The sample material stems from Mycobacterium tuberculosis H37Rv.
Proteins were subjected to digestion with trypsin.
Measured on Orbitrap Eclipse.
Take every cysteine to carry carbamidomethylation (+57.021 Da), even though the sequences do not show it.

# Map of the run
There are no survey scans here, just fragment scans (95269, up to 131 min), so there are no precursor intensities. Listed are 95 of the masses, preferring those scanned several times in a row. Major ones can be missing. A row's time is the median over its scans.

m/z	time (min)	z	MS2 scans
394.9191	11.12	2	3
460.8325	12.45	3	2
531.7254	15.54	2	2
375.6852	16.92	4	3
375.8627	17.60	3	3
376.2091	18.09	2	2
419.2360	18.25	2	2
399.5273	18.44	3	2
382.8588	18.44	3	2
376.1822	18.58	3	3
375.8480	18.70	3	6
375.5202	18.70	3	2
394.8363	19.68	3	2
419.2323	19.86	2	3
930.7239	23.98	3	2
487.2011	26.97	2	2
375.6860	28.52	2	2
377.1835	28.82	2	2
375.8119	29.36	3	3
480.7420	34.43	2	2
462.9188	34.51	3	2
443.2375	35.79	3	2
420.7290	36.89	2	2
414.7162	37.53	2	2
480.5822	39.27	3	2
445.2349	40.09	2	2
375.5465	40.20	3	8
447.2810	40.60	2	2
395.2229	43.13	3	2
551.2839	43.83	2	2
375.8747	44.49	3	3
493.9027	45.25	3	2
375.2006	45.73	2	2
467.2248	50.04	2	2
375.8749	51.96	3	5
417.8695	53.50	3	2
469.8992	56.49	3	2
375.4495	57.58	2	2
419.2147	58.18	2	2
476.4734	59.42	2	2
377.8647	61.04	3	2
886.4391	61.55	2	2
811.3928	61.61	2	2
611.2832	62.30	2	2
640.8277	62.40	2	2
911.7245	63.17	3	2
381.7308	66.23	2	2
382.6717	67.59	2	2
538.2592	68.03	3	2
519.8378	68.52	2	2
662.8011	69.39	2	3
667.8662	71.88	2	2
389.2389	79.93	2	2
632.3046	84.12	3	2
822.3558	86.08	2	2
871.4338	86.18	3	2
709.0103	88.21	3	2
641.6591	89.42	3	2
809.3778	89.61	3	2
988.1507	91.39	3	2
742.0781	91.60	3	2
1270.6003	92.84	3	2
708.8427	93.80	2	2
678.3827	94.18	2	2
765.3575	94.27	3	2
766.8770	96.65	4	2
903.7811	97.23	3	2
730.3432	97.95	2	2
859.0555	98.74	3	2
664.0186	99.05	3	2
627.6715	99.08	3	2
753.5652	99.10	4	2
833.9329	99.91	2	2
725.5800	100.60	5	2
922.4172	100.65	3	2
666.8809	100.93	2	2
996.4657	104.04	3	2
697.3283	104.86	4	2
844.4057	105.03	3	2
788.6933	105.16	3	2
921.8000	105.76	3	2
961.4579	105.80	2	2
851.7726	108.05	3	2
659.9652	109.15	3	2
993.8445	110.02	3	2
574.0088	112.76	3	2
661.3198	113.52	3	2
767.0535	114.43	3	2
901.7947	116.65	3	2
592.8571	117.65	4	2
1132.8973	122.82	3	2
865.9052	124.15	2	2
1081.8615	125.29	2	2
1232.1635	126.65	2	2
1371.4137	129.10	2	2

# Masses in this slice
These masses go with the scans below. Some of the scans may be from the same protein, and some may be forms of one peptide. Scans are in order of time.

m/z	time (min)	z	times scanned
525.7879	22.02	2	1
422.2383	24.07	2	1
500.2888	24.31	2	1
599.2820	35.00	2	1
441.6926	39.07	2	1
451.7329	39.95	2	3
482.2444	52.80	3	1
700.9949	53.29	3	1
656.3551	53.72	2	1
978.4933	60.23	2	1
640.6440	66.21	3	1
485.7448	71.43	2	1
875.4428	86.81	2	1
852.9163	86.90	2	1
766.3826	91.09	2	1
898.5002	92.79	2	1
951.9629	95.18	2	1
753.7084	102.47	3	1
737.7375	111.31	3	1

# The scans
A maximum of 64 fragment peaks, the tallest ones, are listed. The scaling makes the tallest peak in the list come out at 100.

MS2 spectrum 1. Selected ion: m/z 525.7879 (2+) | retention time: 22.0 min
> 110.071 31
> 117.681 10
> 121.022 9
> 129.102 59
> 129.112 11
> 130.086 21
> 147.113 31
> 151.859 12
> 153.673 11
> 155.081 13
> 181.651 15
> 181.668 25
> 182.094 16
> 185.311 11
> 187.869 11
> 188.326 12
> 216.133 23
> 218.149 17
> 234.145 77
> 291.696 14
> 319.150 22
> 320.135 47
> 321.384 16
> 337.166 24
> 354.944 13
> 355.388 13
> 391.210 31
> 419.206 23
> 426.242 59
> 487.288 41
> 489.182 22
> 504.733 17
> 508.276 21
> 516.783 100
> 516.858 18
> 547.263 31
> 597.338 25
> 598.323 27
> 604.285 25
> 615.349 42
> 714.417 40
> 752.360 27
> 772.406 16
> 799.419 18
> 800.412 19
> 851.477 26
Assignments:
110.071: imm. H
129.102: y1-H2O
130.086: y1-NH3
147.113: y1
155.081: GP internal
182.094: b2-H2O
216.133: y2-H2O
234.145: y2
319.150: b3-H2O
320.135: b3-NH3
337.166: b3
419.206: b4-NH3
426.242: y8++
487.288: y5
516.783: parent-H2O++
547.263: b5-NH3
597.338: y6-H2O
598.323: y6-NH3
604.285: b6-NH3
615.349: y6
714.417: y7
799.419: b8-H2O
800.412: b8-NH3
851.477: y8
Best hit: QAHVQGPVSK
ID confidence: 0.99

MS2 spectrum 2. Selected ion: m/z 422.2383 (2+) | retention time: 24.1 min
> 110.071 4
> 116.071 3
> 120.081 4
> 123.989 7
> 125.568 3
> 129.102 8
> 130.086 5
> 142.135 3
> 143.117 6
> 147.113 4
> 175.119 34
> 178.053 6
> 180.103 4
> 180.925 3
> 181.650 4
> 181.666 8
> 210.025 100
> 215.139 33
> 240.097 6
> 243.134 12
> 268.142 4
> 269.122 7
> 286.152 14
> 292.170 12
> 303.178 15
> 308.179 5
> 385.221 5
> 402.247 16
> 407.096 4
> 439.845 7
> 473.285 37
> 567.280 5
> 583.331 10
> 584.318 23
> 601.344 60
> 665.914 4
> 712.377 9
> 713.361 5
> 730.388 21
Assignments:
175.119: y1
215.139: a2
243.134: b2
286.152: y2-NH3
303.178: y2
385.221: y3-NH3
402.247: y3
473.285: y4
584.318: y5-NH3
601.344: y5
712.377: y6-H2O
713.361: y6-NH3
730.388: y6
Best hit: LEQAVQR
ID confidence: 0.99

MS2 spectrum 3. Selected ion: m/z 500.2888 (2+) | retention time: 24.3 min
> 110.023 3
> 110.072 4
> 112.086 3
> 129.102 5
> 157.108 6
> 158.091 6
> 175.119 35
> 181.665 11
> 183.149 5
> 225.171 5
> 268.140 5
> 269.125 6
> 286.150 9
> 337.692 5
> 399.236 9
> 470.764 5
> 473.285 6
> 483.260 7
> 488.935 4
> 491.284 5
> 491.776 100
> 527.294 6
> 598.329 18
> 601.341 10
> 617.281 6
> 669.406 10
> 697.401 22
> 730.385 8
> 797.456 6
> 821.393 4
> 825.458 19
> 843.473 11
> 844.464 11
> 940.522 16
Compared with scan 2, the neutral mass is about 156.10 Da heavier. Shared peaks include that scan's y1, y4, y5 and y6. Shifted by that mass: that scan's b2 to 399.236 (b3 here).
Assignments:
112.086: imm. R-NH3
157.108: y1-H2O
158.091: y1-NH3
175.119: y1
286.150: y2-NH3
399.236: b3
473.285: y4
491.284: parent-H2O++
491.776: parent-NH3++
527.294: b4
598.329: b5
601.341: y5
669.406: a6
697.401: b6
730.385: y6
825.458: b7
843.473: y7
Best hit: RLEQAVQR
ID confidence: 0.99

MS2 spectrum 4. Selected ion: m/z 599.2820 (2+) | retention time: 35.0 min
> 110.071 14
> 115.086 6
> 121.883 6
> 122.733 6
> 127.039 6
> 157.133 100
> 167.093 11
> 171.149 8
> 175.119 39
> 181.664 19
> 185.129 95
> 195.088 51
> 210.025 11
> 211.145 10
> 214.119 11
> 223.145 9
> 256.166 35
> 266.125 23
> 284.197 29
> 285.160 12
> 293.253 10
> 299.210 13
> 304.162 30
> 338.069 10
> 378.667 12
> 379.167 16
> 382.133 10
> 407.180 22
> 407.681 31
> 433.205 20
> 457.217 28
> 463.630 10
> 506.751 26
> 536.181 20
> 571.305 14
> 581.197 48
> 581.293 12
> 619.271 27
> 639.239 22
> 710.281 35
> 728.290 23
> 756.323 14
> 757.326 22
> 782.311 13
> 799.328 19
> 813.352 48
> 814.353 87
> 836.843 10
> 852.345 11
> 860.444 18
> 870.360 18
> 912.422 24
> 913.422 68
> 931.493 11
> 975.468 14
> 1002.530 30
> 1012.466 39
Assignments:
110.071: imm. H
157.133: a2
185.129: b2
214.119: AAA internal
256.166: b3
710.281: y7-H2O
728.290: y7
799.328: y8
852.345: y9-H2O
870.360: y9
Best hit: ALAAAAGEDHEAA picked at isotope +1
ID confidence: 0.85

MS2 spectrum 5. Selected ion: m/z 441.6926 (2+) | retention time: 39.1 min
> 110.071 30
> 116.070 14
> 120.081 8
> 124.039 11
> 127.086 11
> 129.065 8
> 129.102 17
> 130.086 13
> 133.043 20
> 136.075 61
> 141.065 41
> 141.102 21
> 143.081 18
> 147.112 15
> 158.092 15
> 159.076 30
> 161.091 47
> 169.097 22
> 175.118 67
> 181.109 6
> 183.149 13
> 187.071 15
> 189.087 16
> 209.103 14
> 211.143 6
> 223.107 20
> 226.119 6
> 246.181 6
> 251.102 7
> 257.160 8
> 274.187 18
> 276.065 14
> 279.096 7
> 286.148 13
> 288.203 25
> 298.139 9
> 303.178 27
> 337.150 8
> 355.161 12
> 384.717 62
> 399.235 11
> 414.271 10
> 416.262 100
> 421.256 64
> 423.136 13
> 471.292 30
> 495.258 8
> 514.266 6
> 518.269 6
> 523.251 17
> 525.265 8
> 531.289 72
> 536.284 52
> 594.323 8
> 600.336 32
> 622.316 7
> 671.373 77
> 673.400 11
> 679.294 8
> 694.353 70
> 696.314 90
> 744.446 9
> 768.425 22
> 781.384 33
Assignments:
120.081: imm. F
133.043: imm. C(cam)
158.092: y1-NH3
159.076: a2
175.118: y1
187.071: b2
257.160: y2-NH3
274.187: y2
421.256: y3
423.136: CDF internal
518.269: y4-H2O
536.284: y4
679.294: y5-NH3
696.314: y5
Best hit: GECDFVR
ID confidence: 0.99
Likely also present: LPAEGPAVK (2+), giving y1 147.112, b2 211.143, y2 246.181, y4 414.271, y5 471.292, y6 600.336, y7 671.373, y8 768.425

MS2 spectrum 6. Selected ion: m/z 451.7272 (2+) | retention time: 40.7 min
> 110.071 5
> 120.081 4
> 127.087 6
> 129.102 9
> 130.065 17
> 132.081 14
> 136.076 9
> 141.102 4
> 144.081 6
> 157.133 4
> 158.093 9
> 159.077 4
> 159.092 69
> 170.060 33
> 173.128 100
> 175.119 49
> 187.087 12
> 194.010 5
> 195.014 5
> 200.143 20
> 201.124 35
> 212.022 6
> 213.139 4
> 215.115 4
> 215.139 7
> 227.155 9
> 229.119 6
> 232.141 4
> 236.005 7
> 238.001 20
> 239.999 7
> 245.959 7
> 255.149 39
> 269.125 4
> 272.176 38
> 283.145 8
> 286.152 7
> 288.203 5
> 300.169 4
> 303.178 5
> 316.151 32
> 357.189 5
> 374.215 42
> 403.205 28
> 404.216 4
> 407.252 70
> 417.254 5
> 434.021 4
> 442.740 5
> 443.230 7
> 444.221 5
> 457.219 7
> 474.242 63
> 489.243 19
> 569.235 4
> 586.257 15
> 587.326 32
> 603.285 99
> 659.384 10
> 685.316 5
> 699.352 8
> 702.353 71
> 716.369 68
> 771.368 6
Assignments:
158.093: y1-NH3
159.092: imm. W
175.119: y1
272.176: a2
286.152: y2-NH3
300.169: b2
303.178: y2
357.189: y3-NH3
374.215: y3
489.243: y4
586.257: y5-NH3
603.285: y5
716.369: y6
Best hit: WLNDAQR
ID confidence: 0.99
Likely also present: SLDIAGNGR (2+), giving b2 201.124, y2 232.141, b3 316.151, y4 403.205, y5 474.242, y6 587.326, y7 702.353

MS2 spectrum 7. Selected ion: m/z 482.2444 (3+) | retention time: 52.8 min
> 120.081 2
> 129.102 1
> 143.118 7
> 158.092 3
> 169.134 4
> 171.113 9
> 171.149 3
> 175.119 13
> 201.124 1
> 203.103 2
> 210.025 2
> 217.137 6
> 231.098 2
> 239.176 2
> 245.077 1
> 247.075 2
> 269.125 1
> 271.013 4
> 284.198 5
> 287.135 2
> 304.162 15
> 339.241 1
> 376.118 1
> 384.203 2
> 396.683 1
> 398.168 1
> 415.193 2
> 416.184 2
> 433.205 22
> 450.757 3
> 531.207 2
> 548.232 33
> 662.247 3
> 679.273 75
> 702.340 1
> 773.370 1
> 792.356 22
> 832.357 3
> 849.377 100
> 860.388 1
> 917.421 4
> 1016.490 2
Assignments:
120.081: imm. F
158.092: y1-NH3
171.149: a2
175.119: y1
702.340: y5
773.370: y6
917.421: y8
1016.490: y9
Best hit: VVTEVGSAFNEHR
ID confidence: 0.90
Likely also present: IGIMDEER (2+), giving b2 171.113, b3 284.198, y2 304.162, y3 433.205, y4 548.232, y5 679.273, y6 792.356, y7 849.377

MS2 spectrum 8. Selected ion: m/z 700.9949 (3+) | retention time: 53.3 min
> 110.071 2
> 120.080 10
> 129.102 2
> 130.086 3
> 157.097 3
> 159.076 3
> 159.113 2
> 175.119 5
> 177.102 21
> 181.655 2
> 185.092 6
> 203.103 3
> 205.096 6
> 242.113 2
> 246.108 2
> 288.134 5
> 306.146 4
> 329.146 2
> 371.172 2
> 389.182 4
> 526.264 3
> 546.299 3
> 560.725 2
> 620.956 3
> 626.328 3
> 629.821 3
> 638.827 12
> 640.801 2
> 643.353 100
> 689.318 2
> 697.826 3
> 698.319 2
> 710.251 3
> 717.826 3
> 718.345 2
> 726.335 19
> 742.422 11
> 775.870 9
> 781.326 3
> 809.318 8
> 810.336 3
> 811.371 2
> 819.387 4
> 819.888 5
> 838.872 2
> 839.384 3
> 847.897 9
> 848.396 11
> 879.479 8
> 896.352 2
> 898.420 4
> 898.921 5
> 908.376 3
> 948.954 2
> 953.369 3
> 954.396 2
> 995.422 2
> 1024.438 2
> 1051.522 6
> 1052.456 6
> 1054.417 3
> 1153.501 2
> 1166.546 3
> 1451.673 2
Assignments:
110.071: imm. H
120.080: imm. F
129.102: VG-CO internal
157.097: VG internal
159.076: TG internal
175.119: y1
177.102: a2
185.092: TT-H2O internal
203.103: TT internal
205.096: b2
242.113: PGS internal
246.108: TGS internal
288.134: b3-H2O
306.146: b3
389.182: b4-H2O
526.264: y10++
546.299: y5
626.328: y6-NH3
640.801: y12++
643.353: y6
689.318: b8-H2O
697.826: y13++
717.826: y14-NH3++
726.335: y14++
742.422: y7
775.870: y15++
819.387: y16++
819.888: y16++ 13C
839.384: y17-NH3++
847.897: y17++
848.396: y17++ 13C
879.479: y8
898.420: y18++
898.921: y18++ 13C
948.954: y19++
1051.522: y10
1166.546: y11
1451.673: y14
Best hit: GFTTGSVGNNDGDHVPGSQVR
ID confidence: 0.99

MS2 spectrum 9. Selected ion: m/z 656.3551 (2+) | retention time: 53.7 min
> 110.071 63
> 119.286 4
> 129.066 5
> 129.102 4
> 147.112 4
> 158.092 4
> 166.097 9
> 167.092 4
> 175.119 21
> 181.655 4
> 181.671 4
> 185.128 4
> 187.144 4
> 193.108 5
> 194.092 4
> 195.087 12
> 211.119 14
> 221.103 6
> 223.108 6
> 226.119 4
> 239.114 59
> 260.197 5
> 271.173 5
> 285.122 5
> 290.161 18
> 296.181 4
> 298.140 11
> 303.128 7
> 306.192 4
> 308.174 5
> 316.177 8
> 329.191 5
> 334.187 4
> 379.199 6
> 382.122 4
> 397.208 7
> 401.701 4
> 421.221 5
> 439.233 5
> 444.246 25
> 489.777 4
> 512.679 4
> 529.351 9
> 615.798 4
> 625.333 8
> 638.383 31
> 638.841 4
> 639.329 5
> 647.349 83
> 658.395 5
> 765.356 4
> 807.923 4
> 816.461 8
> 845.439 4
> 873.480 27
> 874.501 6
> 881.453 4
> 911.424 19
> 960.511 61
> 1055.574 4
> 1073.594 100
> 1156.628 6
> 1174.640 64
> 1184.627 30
Assignments:
110.071: imm. H
158.092: y1-NH3
175.119: y1
211.119: a2
221.103: b2-H2O
239.114: b2
271.173: y2-NH3
303.128: SGGT internal
334.187: b3-H2O
421.221: b4-H2O
439.233: b4
529.351: y4
647.349: parent-H2O++
658.395: y5
765.356: b8-H2O
816.461: y7
873.480: y8
911.424: b9
960.511: y9
1055.574: y10-H2O
1073.594: y10
1156.628: y11-H2O
1174.640: y11
Best hit: HTLSGGTEQLLR
ID confidence: 0.99

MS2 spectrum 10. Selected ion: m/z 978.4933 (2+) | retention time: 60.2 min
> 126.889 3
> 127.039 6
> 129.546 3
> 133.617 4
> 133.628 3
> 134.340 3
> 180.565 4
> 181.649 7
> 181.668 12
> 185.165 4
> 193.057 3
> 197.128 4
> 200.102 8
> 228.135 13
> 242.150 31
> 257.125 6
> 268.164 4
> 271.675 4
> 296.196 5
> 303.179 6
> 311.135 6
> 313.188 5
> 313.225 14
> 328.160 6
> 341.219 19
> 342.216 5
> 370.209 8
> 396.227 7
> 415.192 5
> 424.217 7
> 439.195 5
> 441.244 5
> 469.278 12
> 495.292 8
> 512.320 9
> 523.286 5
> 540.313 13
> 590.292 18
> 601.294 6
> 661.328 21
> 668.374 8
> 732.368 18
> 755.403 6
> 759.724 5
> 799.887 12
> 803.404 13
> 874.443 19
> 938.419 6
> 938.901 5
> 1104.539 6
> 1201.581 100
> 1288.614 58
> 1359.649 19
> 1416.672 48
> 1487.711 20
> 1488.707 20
Assignments:
200.102: QA internal
228.135: VQ internal
242.150: b3
257.125: QAG internal
303.179: y3
313.225: a4
328.160: QAGA internal
341.219: b4
415.192: y4-NH3
469.278: b5
512.320: a6
523.286: b6-NH3
540.313: b6
590.292: y6
601.294: y13++
661.328: y7
668.374: b8
732.368: y8
755.403: b9
803.404: y9
874.443: y10
1104.539: y12
1201.581: y13
1288.614: y14
1359.649: y15
1416.672: y16
1487.711: y17
1488.707: y17 13C
Best hit: AGLVQAGASPTEAAAAGTEAGR
ID confidence: 0.99

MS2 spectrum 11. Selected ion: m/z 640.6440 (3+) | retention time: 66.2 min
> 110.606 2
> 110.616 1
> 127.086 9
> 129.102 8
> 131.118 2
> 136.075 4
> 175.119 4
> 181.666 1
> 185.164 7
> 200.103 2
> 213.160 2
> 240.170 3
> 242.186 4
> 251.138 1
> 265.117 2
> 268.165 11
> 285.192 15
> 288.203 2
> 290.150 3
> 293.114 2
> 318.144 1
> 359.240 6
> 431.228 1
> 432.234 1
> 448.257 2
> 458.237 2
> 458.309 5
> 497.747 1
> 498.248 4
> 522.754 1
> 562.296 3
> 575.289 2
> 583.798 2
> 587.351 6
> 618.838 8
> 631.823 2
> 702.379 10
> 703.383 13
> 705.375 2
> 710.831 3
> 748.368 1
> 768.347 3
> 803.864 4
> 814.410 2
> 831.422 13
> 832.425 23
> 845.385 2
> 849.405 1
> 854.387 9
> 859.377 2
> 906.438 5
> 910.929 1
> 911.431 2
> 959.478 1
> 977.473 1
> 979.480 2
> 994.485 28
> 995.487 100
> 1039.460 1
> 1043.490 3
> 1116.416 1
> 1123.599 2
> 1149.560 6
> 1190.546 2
Assignments:
129.102: y1-H2O
185.164: a2
213.160: b2
710.831: y13++
748.368: y7
768.347: y14++
803.864: y15++
845.385: y16-H2O++
849.405: y8
854.387: y16++
906.438: y9
910.929: y17++
911.431: y17++ 13C
1043.490: y10
1190.546: y11
Best hit: VLTADTEFHGTALCAGEK
ID confidence: 0.90

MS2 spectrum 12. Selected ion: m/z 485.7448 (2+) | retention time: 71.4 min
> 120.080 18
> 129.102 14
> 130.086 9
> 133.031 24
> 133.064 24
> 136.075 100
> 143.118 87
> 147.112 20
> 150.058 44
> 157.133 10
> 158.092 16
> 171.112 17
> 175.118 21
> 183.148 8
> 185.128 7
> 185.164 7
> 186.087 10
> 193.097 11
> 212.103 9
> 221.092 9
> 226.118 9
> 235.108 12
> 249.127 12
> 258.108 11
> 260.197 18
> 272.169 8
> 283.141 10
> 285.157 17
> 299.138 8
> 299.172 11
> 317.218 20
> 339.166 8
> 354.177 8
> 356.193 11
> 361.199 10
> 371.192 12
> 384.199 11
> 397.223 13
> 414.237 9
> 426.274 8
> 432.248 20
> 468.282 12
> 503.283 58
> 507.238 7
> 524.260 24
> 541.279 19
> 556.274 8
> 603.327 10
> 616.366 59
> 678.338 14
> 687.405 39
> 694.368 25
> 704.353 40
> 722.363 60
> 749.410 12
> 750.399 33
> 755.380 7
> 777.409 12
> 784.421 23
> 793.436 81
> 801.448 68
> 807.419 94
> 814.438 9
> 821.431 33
Assignments:
120.080: imm. F
136.075: imm. Y
150.058: y1
193.097: a2
221.092: b2
249.127: y2
361.199: GFR internal
507.238: b4-NH3
524.260: b4
603.327: y5
694.368: a6
704.353: b6-H2O
722.363: b6
750.399: y6
793.436: a7
807.419: y7
821.431: b7
Best hit: YGFRPTVM
ID confidence: 0.99

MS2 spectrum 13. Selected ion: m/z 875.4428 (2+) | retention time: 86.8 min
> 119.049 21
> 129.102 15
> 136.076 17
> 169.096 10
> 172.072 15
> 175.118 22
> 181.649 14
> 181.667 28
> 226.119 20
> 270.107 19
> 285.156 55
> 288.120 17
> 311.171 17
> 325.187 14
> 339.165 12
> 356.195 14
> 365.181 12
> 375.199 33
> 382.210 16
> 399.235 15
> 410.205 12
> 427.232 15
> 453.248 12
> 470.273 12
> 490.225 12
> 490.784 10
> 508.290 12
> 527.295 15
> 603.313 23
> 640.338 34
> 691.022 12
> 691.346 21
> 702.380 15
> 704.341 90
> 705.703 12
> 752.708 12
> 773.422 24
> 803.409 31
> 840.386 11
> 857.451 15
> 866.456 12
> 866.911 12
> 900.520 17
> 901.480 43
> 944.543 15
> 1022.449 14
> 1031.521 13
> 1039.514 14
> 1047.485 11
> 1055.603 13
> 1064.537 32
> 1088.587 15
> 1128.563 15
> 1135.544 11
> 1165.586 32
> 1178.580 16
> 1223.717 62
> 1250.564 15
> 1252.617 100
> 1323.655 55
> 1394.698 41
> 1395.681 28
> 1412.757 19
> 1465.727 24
Assignments:
136.076: imm. Y
172.072: b2
175.118: y1
285.156: b3
339.165: b4-NH3
356.195: b4
375.199: y3
399.235: a5
410.205: b5-NH3
427.232: b5
490.225: y4
603.313: y5
702.380: y6
773.422: y7
901.480: y8
1064.537: y9
1165.586: y10
1252.617: y11
1323.655: y12
1394.698: y13
1465.727: y14
Best hit: NGLAAASTYQAVIDAER
ID confidence: 0.99

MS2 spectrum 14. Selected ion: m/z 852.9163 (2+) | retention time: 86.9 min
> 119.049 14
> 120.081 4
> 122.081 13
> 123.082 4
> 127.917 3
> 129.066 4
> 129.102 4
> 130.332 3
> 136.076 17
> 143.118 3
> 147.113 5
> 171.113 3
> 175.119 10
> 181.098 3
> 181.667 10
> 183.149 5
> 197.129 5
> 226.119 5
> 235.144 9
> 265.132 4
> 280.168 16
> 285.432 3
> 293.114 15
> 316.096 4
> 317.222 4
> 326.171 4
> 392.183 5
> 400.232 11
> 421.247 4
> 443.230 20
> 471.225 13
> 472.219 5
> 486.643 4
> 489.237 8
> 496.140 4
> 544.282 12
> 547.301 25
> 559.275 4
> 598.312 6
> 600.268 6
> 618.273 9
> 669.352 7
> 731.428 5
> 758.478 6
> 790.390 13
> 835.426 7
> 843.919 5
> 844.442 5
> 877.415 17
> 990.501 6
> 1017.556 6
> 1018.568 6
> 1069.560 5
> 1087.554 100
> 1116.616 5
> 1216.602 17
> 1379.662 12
Assignments:
120.081: imm. F
129.066: GA internal
136.076: imm. Y
175.119: y1
197.129: PV internal
226.119: PAG internal
293.114: YE internal
326.171: b3
392.183: VYE internal
400.232: y4
471.225: b4-H2O
489.237: b4
544.282: y11++
547.301: y5
600.268: b5-H2O
618.273: b5
790.390: y8
843.919: parent-H2O++
877.415: y9
990.501: y10
1087.554: y11
1216.602: y12
1379.662: y13
Best hit: EPVYEPLSGADFPAGR
ID confidence: 0.99

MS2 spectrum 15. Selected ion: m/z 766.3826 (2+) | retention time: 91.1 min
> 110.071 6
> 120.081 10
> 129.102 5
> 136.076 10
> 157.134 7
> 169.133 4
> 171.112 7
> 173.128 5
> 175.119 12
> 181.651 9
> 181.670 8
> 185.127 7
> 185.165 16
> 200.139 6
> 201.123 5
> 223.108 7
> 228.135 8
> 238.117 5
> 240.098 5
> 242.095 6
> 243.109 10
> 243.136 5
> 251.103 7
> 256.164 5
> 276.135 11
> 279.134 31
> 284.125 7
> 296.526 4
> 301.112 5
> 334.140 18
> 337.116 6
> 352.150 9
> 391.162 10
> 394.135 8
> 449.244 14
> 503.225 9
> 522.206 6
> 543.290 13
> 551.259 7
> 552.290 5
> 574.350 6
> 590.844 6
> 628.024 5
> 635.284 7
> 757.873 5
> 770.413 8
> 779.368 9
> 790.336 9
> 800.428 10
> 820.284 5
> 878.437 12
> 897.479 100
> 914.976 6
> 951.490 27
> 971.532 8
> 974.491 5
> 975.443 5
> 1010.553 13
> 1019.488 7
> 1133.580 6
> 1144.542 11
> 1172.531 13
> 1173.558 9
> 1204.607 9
Assignments:
120.081: imm. F
175.119: y1
276.135: FGA internal
391.162: DFGA internal
449.244: y8++
522.206: b5
635.284: b6
757.873: parent-NH3++
800.428: y7
897.479: y8
1010.553: y9
Best hit: MDFGALPPEVNSVR
ID confidence: 0.90

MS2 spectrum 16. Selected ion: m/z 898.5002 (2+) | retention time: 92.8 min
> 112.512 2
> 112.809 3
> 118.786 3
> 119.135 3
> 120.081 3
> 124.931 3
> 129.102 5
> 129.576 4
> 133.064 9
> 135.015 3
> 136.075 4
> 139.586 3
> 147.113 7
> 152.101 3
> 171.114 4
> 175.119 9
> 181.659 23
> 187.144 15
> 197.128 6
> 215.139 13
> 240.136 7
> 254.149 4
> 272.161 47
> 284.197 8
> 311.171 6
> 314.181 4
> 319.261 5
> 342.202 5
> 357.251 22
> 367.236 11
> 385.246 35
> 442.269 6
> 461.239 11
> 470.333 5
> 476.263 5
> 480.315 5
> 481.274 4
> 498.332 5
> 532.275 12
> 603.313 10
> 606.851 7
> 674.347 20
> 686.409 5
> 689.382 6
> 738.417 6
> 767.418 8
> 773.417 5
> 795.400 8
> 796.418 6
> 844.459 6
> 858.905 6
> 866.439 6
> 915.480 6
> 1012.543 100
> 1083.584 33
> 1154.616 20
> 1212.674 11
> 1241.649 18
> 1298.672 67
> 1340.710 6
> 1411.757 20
Assignments:
129.102: y1-H2O
147.113: y1
171.114: LG internal
187.144: a2
197.128: b2-H2O
215.139: b2
240.136: AAP internal
254.149: b3-H2O
272.161: b3
284.197: LGL internal
311.171: AAPA internal
357.251: a4
367.236: b4-H2O
385.246: b4
461.239: y5
470.333: a5
480.315: b5-H2O
498.332: b5
532.275: y6
603.313: y7
674.347: y8
773.417: y9
844.459: y10
915.480: y11
1012.543: y12
1083.584: y13
1154.616: y14
1241.649: y15
1298.672: y16
1411.757: y17
Best hit: TLGLIGSAAPAAVAAAGDAAK
ID confidence: 0.99

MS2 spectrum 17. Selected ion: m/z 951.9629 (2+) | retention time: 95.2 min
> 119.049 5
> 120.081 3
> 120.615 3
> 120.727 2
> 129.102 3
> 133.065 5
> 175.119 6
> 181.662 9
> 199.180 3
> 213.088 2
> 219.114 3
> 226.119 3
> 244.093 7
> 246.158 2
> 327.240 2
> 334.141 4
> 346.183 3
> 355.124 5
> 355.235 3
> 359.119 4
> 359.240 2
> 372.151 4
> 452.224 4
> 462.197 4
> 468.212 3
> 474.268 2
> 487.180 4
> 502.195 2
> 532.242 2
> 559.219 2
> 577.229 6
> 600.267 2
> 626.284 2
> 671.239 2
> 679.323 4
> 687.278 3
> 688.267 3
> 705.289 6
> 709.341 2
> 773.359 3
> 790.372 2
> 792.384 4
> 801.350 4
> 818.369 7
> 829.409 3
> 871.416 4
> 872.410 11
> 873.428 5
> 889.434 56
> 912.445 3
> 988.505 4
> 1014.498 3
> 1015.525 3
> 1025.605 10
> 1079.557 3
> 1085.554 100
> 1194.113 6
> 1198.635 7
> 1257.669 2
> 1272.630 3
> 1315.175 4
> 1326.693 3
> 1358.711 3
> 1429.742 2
Assignments:
120.081: imm. F
175.119: y1
219.114: b2
244.093: DQ internal
334.141: b3
359.119: DQD internal
372.151: QDQ internal
452.224: y4
462.197: b4
487.180: DQDQ internal
559.219: b5-H2O
577.229: b5
687.278: b6-H2O
688.267: b6-NH3
705.289: b6
790.372: a7
792.384: y7
801.350: b7-NH3
818.369: b7
872.410: y8-NH3
889.434: y8
988.505: y9
1014.498: b9
1085.554: y10
1198.635: y11
1326.693: y12
Best hit: FADQDQIPVPPGWGGYR
ID confidence: 0.99

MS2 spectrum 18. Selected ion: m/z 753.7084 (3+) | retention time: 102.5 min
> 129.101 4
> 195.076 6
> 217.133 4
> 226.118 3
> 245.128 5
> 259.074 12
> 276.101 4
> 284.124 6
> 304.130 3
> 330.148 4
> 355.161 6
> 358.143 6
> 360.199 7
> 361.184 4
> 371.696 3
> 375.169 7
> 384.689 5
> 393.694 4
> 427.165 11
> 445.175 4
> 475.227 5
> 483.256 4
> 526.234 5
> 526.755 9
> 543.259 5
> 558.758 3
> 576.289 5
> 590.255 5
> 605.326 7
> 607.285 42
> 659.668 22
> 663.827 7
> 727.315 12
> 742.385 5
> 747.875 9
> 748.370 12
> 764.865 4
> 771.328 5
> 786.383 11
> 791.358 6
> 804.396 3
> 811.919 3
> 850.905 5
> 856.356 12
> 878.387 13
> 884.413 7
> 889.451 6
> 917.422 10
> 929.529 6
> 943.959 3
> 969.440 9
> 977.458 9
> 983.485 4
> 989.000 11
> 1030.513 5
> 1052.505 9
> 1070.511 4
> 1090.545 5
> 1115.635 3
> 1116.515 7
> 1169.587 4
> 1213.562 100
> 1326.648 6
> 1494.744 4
Assignments:
361.184: y3
526.755: b10-H2O++
576.289: b11-H2O++
771.328: b7
791.358: y7
878.387: y8
884.413: b8
977.458: y9
983.485: b9
1052.505: b10-H2O
1070.511: b10
1090.545: y10
1169.587: b11
Best hit: RADPTDDLVSVLVSSEVDGER
ID confidence: 0.90
Other candidates: QMLSVATAMIPFLEHDDANR, probability 0.05
More than one peptide fits the precursor and some of the fragments.
Likely also present: QM(+15.99)VSVATAMIPFLEHDDANR (3+), giving b2 276.101, y3 360.199, b3 375.169, y4 475.227, y5 590.255, y6 727.315, b8 804.396, y7 856.356, y8 969.440, y9 1116.515, y10 1213.562, y11 1326.648

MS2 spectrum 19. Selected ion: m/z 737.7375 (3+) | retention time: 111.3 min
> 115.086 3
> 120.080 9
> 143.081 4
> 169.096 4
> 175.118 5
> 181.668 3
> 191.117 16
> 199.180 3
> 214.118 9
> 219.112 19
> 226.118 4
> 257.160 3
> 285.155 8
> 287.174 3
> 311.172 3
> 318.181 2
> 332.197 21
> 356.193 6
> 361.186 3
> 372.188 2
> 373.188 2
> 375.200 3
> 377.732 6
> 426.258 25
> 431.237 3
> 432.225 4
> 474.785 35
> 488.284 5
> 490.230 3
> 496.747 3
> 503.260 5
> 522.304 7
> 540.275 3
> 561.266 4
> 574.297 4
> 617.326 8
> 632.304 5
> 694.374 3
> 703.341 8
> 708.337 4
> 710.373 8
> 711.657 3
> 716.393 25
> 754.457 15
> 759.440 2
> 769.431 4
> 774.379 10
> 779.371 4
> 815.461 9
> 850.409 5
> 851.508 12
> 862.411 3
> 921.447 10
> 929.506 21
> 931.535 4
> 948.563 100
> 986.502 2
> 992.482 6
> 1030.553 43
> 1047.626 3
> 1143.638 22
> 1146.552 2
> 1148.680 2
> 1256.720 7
Assignments:
115.086: a2
120.080: imm. F
143.081: b2
175.118: y1
214.118: b3
257.160: a4
285.155: b4
356.193: b5
361.186: AAAF internal
377.732: y7++
426.258: y8++
431.237: y4
474.785: y9++
503.260: b6
632.304: b7
703.341: b8
754.457: y7
774.379: b9
851.508: y8
921.447: b10
931.535: y9-NH3
948.563: y9
992.482: b11
1047.626: y10
1146.552: b13-H2O
1148.680: y11
Best hit: AAAAAFEAAFAATVPPPLIAANR
ID confidence: 0.99
Likely also present: AFLLTNVVELAER (2+), giving b2 219.112, b3 332.197, y3 375.200, y4 488.284, y5 617.326, y6 716.393, b7 759.440, y7 815.461, y8 929.506, y9 1030.553, y10 1143.638, y11 1256.720

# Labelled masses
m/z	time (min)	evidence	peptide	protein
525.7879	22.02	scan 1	QAHVQGPVSK	pdxH
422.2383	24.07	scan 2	LEQAVQR	Conserved protein (CPSA-related protein) (P96872)
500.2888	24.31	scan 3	RLEQAVQR	Conserved protein (CPSA-related protein) (P96872)
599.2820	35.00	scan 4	ALAAAAGEDHEAA picked at isotope +1	Probable resolvase (I6XFU1)
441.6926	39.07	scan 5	GECDFVR	cyp142
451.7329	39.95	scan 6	WLNDAQR	pdxH
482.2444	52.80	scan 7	VVTEVGSAFNEHR	Probable resolvase (I6XFU1)
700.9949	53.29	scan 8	GFTTGSVGNNDGDHVPGSQVR	Conserved protein (CPSA-related protein) (P96872)
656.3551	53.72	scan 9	HTLSGGTEQLLR	cyp142
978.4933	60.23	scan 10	AGLVQAGASPTEAAAAGTEAGR	Conserved protein (CPSA-related protein) (P96872)
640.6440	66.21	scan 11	VLTADTEFHGTALCAGEK	cyp142
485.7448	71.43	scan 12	YGFRPTVM	PPE26
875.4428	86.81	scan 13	NGLAAASTYQAVIDAER	cyp142
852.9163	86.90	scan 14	EPVYEPLSGADFPAGR	Conserved protein (CPSA-related protein) (P96872)
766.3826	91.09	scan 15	MDFGALPPEVNSVR	PPE26
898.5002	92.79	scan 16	TLGLIGSAAPAAVAAAGDAAK	PPE26
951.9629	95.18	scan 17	FADQDQIPVPPGWGGYR	pdxH
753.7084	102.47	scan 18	RADPTDDLVSVLVSSEVDGER	cyp142
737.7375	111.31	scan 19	AAAAAFEAAFAATVPPPLIAANR	PPE26

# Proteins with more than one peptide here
- Scans 1, 6 and 17: 3 peptides of Pyridoxine 5'-phosphate oxidase (pdxH, P9WIJ1). These scans cover residues 48-54, 120-129 and 176-192 of its 224 residues.
- Scans 2, 3, 8, 10 and 14: 5 peptides of Conserved protein (CPSA-related protein) (Rv3267, P96872). These scans cover residues 145-166, 208-223, 277-284 and 389-409 of its 498 residues.
- Scans 4 and 7: 2 peptides of Probable resolvase (Rv2979c, I6XFU1). These scans cover residues 88-100 and 182-194 of its 194 residues.
- Scans 5, 9, 11, 13 and 18: 5 peptides of Steroid C26-monooxygenase (cyp142, P9WPL5). These scans cover residues 38-54, 121-127, 194-214, 237-248 and 283-300 of its 398 residues.
- Scans 12, 15, 16 and 19: 4 peptides of PPE family protein PPE26 (PPE26, Q79FK6). These scans cover residues 1-14, 92-114, 277-297 and 379-386 of its 393 residues.